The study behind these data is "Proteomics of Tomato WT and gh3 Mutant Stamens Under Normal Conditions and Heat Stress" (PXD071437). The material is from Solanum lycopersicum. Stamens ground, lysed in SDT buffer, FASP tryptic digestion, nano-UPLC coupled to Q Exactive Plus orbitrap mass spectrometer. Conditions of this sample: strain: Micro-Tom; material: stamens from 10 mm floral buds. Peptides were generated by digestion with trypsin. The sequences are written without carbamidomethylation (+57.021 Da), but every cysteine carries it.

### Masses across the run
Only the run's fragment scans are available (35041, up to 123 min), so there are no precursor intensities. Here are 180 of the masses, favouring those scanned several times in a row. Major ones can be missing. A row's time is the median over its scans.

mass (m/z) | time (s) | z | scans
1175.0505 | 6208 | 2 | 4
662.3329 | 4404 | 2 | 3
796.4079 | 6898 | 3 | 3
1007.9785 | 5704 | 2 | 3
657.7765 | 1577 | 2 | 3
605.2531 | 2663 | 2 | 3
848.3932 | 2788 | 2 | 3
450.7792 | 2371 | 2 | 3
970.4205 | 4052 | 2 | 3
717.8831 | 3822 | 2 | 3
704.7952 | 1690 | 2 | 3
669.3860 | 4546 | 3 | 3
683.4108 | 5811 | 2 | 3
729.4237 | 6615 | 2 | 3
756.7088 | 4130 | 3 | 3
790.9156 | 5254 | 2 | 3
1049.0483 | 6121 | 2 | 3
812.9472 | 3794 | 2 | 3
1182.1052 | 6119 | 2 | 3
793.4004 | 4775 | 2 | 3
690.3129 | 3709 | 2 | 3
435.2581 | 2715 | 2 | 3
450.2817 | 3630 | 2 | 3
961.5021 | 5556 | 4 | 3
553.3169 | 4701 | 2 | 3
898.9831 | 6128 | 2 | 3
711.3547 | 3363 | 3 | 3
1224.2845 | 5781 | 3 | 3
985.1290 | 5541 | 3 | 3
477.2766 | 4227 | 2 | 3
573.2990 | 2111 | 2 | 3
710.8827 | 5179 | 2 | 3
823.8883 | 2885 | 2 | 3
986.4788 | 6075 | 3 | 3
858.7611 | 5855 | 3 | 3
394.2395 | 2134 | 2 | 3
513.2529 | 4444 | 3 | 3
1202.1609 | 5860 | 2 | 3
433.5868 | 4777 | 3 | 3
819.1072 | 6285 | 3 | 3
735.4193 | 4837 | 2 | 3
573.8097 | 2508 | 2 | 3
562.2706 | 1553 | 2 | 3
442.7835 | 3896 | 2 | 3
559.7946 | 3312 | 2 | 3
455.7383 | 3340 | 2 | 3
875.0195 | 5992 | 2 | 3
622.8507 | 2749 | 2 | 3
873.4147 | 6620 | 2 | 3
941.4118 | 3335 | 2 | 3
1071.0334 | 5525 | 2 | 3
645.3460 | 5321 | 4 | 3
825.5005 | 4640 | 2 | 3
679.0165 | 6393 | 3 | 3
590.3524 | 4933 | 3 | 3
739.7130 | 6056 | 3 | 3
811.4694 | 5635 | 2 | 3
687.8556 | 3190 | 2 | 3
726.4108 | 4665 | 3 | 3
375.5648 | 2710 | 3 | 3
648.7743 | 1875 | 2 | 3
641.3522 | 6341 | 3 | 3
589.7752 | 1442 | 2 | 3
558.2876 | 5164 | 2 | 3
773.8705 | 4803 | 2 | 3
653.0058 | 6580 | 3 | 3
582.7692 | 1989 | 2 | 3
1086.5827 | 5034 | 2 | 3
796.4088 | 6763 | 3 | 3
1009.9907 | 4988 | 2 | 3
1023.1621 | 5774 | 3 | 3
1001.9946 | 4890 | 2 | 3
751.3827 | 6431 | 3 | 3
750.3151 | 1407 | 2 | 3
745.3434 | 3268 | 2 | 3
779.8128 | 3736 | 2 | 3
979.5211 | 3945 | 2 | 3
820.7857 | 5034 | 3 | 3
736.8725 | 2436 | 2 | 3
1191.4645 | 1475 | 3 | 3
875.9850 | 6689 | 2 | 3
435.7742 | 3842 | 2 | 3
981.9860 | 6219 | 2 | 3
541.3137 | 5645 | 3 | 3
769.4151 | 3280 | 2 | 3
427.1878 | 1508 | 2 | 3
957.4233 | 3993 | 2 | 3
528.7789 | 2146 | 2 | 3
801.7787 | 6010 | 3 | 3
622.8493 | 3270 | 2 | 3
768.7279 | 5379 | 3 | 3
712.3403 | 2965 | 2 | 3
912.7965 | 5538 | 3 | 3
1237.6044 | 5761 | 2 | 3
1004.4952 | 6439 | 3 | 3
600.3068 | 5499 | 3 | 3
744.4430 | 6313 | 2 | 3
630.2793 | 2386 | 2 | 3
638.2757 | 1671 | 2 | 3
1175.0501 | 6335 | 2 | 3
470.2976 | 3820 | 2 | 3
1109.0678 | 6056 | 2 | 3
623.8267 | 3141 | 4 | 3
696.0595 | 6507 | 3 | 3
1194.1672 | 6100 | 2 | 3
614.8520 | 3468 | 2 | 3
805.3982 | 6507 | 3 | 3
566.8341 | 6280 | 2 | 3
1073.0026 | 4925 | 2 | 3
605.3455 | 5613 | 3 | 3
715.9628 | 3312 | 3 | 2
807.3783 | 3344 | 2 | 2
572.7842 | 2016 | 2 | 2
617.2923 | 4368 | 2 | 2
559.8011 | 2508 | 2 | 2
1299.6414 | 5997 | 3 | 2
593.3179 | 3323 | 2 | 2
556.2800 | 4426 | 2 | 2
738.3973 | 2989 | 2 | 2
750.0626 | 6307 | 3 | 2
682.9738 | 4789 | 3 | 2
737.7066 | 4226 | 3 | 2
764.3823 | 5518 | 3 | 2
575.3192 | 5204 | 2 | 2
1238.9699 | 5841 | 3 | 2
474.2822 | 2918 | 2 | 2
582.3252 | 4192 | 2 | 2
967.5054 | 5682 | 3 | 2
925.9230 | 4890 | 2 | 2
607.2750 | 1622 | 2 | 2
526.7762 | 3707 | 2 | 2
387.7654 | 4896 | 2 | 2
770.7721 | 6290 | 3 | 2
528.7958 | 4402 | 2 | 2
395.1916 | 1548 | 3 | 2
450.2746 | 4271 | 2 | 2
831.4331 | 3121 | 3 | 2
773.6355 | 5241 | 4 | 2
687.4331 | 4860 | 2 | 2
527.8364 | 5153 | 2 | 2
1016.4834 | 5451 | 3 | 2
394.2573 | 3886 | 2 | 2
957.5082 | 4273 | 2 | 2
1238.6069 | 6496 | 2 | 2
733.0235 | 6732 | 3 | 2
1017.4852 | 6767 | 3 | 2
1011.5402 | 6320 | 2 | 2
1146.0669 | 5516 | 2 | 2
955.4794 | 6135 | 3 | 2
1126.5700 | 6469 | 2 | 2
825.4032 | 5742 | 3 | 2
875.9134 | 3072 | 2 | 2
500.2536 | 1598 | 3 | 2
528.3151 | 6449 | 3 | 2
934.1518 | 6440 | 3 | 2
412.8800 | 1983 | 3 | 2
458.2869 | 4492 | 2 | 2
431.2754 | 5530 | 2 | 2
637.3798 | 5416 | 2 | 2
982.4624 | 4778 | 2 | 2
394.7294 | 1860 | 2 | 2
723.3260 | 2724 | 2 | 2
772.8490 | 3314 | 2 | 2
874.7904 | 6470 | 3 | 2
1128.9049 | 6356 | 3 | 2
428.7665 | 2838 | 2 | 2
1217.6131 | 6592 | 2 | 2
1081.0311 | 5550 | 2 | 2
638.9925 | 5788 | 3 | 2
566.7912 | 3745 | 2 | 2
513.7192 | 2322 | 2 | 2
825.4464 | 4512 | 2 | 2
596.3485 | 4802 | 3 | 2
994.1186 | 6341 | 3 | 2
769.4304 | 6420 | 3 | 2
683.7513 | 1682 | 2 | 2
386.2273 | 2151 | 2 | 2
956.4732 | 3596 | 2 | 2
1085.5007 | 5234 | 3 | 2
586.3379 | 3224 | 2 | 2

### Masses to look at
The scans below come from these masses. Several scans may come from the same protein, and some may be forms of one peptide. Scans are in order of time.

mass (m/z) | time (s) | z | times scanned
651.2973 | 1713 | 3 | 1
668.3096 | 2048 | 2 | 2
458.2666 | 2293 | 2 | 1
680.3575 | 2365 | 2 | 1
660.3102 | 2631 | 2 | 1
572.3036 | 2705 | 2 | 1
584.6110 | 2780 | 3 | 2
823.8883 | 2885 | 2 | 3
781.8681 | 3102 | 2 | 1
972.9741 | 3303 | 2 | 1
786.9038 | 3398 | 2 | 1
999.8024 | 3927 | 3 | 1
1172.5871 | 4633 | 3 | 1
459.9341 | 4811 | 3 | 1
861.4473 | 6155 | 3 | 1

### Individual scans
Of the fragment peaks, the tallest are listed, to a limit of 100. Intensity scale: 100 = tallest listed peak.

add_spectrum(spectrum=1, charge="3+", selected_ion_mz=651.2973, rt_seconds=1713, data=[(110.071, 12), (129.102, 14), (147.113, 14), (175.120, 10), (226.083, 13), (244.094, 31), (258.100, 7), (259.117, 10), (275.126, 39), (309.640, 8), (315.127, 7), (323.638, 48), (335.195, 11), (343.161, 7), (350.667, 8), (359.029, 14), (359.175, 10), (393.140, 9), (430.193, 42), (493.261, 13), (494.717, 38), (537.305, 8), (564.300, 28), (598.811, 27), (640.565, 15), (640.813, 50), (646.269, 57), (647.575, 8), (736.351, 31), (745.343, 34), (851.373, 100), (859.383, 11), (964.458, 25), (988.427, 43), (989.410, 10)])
Assigned peaks: y9 851.373, b5 646.269, b5++ 323.638, b8 988.427, b7++ 430.193, b2 275.126, b8++ 494.717, b6 745.343, y8 736.351, int. NE 244.094, y6 564.300, y10 964.458, y1-H2O 129.102, y1 147.113, y5 493.261, int. NE-H2O 226.083, imm H 110.071, b7 859.383, y3 335.195, b4++ 259.117, b5-NH3++ 315.127, int. NEV 343.161
Likeliest peptide: HHQNEVNEIDGDASASTK
Confidence: 99%
Runners-up: none in contention

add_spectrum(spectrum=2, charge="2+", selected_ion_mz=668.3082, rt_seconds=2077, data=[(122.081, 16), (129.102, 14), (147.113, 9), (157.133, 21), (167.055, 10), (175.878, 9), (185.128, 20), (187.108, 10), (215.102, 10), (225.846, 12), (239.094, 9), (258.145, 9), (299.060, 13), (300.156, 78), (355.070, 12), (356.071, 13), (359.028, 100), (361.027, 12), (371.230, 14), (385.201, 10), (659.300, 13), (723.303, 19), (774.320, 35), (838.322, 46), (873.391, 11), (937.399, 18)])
Assigned peaks: b3 300.156, y7 838.322, a2 157.133, b2 185.128, y6 723.303, y8 937.399, y1-H2O 129.102, prec-H2O++ 659.300, int. DV 215.102, int. DV-CO 187.108, y2-H2O 258.145, y1 147.113
Likeliest peptide: IADVVDGENM(+15.99)EK
Confidence: 99%
Runners-up: none in contention

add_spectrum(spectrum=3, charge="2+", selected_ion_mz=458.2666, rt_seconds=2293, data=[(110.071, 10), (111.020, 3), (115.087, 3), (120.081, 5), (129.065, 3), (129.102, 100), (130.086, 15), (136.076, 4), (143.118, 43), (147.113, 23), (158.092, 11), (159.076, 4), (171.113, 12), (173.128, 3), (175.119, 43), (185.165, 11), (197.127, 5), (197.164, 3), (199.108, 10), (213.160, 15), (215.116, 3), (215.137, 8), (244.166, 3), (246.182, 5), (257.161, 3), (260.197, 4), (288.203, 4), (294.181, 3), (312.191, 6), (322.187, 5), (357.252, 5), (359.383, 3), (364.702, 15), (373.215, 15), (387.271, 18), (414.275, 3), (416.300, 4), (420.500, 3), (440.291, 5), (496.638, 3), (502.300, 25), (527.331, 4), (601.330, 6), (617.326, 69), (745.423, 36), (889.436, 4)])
Assigned peaks: y5 617.326, a2 143.118, y1 175.119, y6 745.423, y4 502.300, y3 387.271, y6++ 373.215, int. LV 213.160, y6-NH3++ 364.702, b2 171.113, int. LV-CO 185.165, y1-NH3 158.092, b4-NH3++ 199.108, y2-NH3 257.161
Likeliest peptide: GLKDDLVR
Confidence: 99%
Runners-up: none in contention

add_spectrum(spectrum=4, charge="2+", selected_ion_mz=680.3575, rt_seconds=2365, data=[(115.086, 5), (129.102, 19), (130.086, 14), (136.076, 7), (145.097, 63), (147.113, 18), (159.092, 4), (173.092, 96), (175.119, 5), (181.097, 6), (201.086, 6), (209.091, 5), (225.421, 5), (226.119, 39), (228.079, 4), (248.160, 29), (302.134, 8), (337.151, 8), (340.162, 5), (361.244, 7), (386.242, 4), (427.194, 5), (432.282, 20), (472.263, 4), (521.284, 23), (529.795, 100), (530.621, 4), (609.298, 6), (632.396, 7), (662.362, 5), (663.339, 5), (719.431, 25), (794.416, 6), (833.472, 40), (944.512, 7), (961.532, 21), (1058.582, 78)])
Assigned peaks: y10++ 529.795, b2 173.092, y10 1058.582, a2 145.097, y8 833.472, int. PQ 226.119, y2 248.160, y7 719.431, y10-NH3++ 521.284, y9 961.532, y4 432.282, y1-H2O 129.102, y1 147.113, y1-NH3 130.086, b3 302.134, y9-NH3 944.512, y6 632.396, y3 361.244, int. AE 201.086, int. PQN 340.162, int. PQNS 427.194, y9-H2O++ 472.263
Likeliest peptide: TAEPQNSSIALTK
Confidence: 99%
Runners-up: none in contention

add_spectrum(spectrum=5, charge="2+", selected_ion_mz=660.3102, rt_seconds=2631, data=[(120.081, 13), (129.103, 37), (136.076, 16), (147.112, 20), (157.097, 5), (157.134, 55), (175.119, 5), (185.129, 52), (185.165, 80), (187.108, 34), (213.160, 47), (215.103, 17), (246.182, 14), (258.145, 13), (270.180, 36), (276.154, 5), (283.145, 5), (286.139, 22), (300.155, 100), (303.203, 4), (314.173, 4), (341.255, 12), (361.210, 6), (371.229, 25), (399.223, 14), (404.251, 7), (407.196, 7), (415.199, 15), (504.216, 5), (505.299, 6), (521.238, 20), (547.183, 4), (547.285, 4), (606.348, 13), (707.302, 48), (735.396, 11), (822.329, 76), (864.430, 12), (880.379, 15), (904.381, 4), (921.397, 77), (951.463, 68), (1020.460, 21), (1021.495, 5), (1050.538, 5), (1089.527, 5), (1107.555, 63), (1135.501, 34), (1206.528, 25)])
Against scan 2, this peptide measures about 16.00 Da lighter. Shared peaks include scan 2's b2, b3 and y1. Moved by the same mass: scan 2's y6 to 707.302, y7 to 822.329, y8 to 921.397.
Assigned peaks: b3 300.155, y8 921.397, y7 822.329, a2 157.134, b2 185.129, y6 707.302, y1-H2O 129.103, int. DV-CO 187.108, y10 1135.501, y11 1206.528, a4 371.229, int. ADV 286.139, y9 1020.460, y4 521.238, y1 147.112, int. DV 215.103, b4 399.223, y2-H2O 258.145, y3 407.196, y2 276.154, y4-NH3 504.216, int. DVV 314.173
Likeliest peptide: IADVVDGENMEK
Confidence: 99%
Runners-up: none in contention

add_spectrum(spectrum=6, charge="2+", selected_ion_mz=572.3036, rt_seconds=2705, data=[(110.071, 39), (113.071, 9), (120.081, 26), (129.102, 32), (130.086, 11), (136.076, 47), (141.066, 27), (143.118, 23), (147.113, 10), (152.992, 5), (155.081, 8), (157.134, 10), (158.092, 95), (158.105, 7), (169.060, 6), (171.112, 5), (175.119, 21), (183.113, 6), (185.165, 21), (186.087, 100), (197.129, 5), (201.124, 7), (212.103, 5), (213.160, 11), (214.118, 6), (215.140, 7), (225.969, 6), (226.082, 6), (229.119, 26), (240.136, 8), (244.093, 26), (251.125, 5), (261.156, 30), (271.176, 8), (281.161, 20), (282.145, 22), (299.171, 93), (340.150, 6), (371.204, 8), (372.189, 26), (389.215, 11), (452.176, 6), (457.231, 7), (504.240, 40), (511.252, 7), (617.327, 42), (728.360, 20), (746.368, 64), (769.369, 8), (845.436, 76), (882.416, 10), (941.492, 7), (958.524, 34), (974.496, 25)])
Assigned peaks: b2 186.087, a2 158.092, b3 299.171, y7 845.436, y6 746.368, y5 617.327, y4 504.240, y8 958.524, y1-H2O 129.102, y2 261.156, int. VE 229.119, y3-NH3 372.189, int. DQ 244.093, b3-NH3 282.145, int. LV-CO 185.165, y6-H2O 728.360, b3-H2O 281.161, y1-NH3 130.086, y3 389.215, int. LV 213.160, y1 147.113, a3 271.176, y3-H2O 371.204, int. VEID 457.231, y8-NH3 941.492, int. VE-CO 201.124, b2-NH3 169.060
Likeliest peptide: NALVEIDQNK
Confidence: 99%
Runners-up: none in contention

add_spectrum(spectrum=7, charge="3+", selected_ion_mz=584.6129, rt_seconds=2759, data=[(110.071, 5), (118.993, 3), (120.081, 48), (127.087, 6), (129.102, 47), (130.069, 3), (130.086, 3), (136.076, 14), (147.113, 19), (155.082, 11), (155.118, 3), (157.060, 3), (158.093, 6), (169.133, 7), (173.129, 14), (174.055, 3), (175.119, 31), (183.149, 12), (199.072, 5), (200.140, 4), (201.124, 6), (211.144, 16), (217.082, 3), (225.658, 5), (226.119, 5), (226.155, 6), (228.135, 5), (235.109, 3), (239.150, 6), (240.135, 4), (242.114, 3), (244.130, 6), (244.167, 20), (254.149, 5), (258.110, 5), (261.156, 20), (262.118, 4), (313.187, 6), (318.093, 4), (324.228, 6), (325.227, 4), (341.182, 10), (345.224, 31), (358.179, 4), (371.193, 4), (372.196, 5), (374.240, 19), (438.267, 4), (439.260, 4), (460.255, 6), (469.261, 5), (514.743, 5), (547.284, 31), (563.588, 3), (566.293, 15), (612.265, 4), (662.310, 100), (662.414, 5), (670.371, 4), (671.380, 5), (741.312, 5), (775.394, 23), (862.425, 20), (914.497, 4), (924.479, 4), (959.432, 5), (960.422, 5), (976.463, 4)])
Assigned peaks: y6 662.310, b2-H2O++ 120.081, y5 547.284, y1 175.119, y3 345.224, y7 775.394, y8 862.425, int. SI-CO 173.129, b2-H2O 239.150, int. SI 201.124, y4 460.255, y1-NH3 158.093, y9 976.463, b5-NH3 612.265, int. FN 262.118, b2-NH3 240.135, int. DSD 318.093, b4-NH3++ 242.114
Likeliest peptide: QKQDEFNSIDSDVAR
Confidence: 99%
Runners-up: none in contention

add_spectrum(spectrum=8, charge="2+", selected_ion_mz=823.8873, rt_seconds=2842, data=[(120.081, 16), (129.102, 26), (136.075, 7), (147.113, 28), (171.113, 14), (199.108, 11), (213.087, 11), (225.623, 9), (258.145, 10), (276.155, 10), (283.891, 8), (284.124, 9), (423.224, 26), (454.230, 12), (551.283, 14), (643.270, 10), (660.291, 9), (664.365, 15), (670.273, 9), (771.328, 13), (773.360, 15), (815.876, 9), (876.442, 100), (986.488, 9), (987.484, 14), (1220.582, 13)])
Assigned peaks: y7 876.442, y1 147.113, y3 423.224, y1-H2O 129.102, imm F 120.081, y5 664.365, y13++ 773.360, y8-NH3 987.484, a2 171.113, y4 551.283, y10 1220.582, b7 771.328, int. QPDI 454.230, b2 199.108, int. PD 213.087, b6 643.270, y2 276.155, y2-H2O 258.145, y8-H2O 986.488
Likeliest peptide: TPNNSEQPDIQFEK
Confidence: 99%
Runners-up: none in contention

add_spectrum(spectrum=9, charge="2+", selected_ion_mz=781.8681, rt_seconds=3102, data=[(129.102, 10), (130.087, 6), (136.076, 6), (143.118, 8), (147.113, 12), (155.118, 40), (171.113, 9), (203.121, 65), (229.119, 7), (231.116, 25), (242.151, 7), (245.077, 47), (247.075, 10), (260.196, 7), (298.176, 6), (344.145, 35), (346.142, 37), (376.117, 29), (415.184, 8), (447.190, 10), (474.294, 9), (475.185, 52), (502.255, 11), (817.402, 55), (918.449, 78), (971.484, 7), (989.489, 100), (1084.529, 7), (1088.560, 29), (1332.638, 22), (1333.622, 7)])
Assigned peaks: y10 989.489, y9 918.449, a2 203.121, y8 817.402, b4 475.185, int. DE 245.077, b3 346.142, int. DEV 344.145, y11 1088.560, int. MDE 376.117, b2 231.116, y13 1332.638, y1 147.113, y1-H2O 129.102, a4 447.190, int. MD 247.075, int. VA 171.113, y4 474.294, int. VA-CO 143.118, int. DEVA 415.184, int. EV 229.119, y10-H2O 971.484, y2 260.196, y1-NH3 130.087
Likeliest peptide: VMDEVATGGNDDVLK
Confidence: 90%
Runners-up: none in contention

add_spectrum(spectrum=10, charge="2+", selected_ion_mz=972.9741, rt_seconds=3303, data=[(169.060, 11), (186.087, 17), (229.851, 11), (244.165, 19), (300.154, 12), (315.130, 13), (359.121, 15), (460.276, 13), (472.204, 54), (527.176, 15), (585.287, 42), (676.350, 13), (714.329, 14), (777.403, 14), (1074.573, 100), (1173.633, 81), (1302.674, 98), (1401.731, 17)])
Assigned peaks: y10 1074.573, y12 1302.674, y11 1173.633, b2 186.087, y13 1401.731, int. END 359.121, b5-NH3 527.176, y7 777.403, b3 315.130, y6 676.350, y4 460.276, b2-NH3 169.060
Likeliest peptide: GQENDVEVTPVTSEEALK
Confidence: 99%
Runners-up: none in contention

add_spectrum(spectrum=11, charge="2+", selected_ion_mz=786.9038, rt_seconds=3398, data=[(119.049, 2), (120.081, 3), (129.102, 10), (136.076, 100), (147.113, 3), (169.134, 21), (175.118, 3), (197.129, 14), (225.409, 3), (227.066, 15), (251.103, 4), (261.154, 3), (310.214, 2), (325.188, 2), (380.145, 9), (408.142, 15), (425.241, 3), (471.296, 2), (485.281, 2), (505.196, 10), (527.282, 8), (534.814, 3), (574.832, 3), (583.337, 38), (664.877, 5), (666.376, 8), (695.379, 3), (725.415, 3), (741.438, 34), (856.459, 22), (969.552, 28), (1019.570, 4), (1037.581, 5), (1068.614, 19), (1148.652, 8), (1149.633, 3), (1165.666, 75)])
Assigned peaks: imm Y 136.076, y10 1165.666, y10++ 583.337, y6 741.438, y8 969.552, y7 856.459, int. PV-CO 169.134, y9 1068.614, b3 408.142, b2-H2O 227.066, int. PV 197.129, b4 505.196, y1-H2O 129.102, a3 380.145, y10-NH3 1148.652, y11++ 664.877, int. PVLD 425.241, y1 147.113, y9++ 534.814, y2 261.154, y10-NH3++ 574.832, int. PVL 310.214, y8++ 485.281, y4 471.296, int. PIN 325.188
Likeliest peptide: (+42.01)-SDYPVLDNRPINK
Confidence: 99%
Runners-up: none in contention

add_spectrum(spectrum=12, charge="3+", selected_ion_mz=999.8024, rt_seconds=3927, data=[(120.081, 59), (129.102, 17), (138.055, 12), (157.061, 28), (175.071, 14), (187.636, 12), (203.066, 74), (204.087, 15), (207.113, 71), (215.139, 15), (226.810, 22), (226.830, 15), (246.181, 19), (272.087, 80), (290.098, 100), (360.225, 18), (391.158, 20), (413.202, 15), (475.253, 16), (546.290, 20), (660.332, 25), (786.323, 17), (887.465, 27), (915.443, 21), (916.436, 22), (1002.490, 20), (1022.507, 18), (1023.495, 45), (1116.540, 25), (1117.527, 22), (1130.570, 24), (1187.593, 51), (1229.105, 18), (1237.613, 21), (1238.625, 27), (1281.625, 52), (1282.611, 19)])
Assigned peaks: b3 290.098, b3-H2O 272.087, b2 203.066, imm F 120.081, y8 887.465, y10 1116.540, y6 660.332, y16++ 915.443, y22++ 1237.613, y9 1002.490, y5 546.290, y2 246.181, y22-NH3++ 1229.105, y18++ 1022.507, y3 360.225, y1-H2O 129.102, y4 475.253, int. TL 215.139, a2 175.071
Likeliest peptide: SDSFSTDTLTINENKDLNDNLNADNVK
Confidence: 99%
Runners-up: none in contention

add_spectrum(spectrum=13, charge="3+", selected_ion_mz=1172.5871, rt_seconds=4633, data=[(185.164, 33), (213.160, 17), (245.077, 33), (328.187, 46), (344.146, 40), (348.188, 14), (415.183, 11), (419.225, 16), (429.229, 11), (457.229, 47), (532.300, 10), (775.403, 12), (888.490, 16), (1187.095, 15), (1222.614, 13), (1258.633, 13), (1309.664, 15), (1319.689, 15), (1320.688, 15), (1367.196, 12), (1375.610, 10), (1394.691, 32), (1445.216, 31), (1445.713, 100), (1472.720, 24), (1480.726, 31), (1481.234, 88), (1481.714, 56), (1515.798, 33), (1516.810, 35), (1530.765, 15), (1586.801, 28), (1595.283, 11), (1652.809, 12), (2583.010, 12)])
Assigned peaks: y29++ isotope 1445.713, y30++ isotope 1481.234, b4 457.229, b3 328.187, int. DEV 344.146, y15 isotope 1516.810, int. DE 245.077, y15 1515.798, a2 185.164, y28++ 1394.691, y30++ 1480.726, y29++ 1445.216, b2 213.160, y8 888.490, y4 419.225, y13 isotope 1320.688, y23++ 1187.095, y13 1319.689, y3 348.188, y24++ 1222.614, y7 775.403, int. DEVA 415.183, y5 532.300
Likeliest peptide: VLDEVATGDTAAGESDRLEAPVGSTSVINEIASNK
Confidence: 90%
Runners-up: none in contention

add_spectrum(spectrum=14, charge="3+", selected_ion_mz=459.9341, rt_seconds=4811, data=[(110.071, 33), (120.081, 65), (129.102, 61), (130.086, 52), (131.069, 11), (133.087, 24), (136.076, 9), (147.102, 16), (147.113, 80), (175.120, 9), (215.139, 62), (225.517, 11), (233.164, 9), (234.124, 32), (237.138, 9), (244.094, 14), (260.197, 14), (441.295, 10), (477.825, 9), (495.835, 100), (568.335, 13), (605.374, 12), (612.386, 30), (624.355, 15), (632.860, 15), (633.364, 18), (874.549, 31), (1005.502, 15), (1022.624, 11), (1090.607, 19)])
Assigned peaks: y1 147.113, imm F 120.081, a2 215.139, y1-H2O 129.102, y1-NH3 130.086, y7 874.549, y10++ isotope 633.364, y10++ 632.860, y2 260.197, int. EN 244.094, y9++ 568.335, y5 605.374
Likeliest peptide: IENFLRPFTLK
Confidence: 95%
Runners-up: none in contention

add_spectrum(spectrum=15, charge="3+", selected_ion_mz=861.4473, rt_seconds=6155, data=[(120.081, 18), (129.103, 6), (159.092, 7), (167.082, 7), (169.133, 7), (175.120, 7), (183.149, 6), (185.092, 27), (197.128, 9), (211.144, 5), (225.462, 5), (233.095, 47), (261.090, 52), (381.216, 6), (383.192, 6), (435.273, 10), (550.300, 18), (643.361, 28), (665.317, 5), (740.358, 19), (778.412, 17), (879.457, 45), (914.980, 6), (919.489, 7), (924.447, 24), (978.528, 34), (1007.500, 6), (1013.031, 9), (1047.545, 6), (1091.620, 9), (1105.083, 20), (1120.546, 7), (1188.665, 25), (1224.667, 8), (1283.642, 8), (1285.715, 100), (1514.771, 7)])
Assigned peaks: y11 1285.715, b2 261.090, a2 233.095, y7 879.457, y8 978.528, y11++ 643.361, int. PS 185.092, y10 1188.665, y20++ 1105.083, imm F 120.081, y4 550.300, y6 778.412, y3 435.273, y9 1091.620, y18++ 1013.031, int. PV 197.128, y13 1514.771, int. PV-CO 169.133, int. PS-H2O 167.082, y1 175.120, int. LP-CO 183.149, int. PSPV 381.216, int. PVAD 383.192, y16++ 914.980, y19-H2O++ 1047.545, int. LP 211.144
Likeliest peptide: EMLPSPVADKNDPPIVTLDDLFR
Confidence: 99%
Runners-up: none in contention

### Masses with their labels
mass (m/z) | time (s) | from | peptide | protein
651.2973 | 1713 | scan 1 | HHQNEVNEIDGDASASTK | SAP domain-containing protein (A0A3Q7G7U1)
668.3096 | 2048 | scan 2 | IADVVDGENM(+15.99)EK | SAP domain-containing protein (A0A3Q7G7U1)
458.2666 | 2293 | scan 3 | GLKDDLVR | SAP domain-containing protein (A0A3Q7G7U1)
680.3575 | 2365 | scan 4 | TAEPQNSSIALTK | SAP domain-containing protein (A0A3Q7G7U1)
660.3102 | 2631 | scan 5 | IADVVDGENMEK | SAP domain-containing protein (A0A3Q7G7U1)
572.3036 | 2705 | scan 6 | NALVEIDQNK | SAP domain-containing protein (A0A3Q7G7U1)
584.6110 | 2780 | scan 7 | QKQDEFNSIDSDVAR | SAP domain-containing protein (A0A3Q7G7U1)
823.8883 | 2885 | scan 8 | TPNNSEQPDIQFEK | SAP domain-containing protein (A0A3Q7G7U1)
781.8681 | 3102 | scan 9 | VMDEVATGGNDDVLK | SAP domain-containing protein (A0A3Q7G7U1)
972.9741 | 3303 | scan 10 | GQENDVEVTPVTSEEALK | SAP domain-containing protein (A0A3Q7G7U1)
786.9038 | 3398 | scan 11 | (+42.01)-SDYPVLDNRPINK | SAP domain-containing protein (A0A3Q7G7U1)
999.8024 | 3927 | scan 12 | SDSFSTDTLTINENKDLNDNLNADNVK | SAP domain-containing protein (A0A3Q7G7U1)
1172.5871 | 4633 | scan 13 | VLDEVATGDTAAGESDRLEAPVGSTSVINEIASNK | SAP domain-containing protein (A0A3Q7G7U1)
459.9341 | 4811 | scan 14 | IENFLRPFTLK | SAP domain-containing protein (A0A3Q7G7U1)
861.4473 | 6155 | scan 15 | EMLPSPVADKNDPPIVTLDDLFR | SAP domain-containing protein (A0A3Q7G7U1)

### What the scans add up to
- Scans 1, 2, 3, 4, 5, 6, 7, 8, 9, 10, 11, 12, 13, 14 and 15: 14 peptides of SAP domain-containing protein (LOC101245055, A0A3Q7G7U1). These scans cover residues 2-14, 33-40, 128-142, 157-234, 286-303, 345-371, 449-462, 502-513, 620-632, 674-684 and 810-832 of its 862 residues.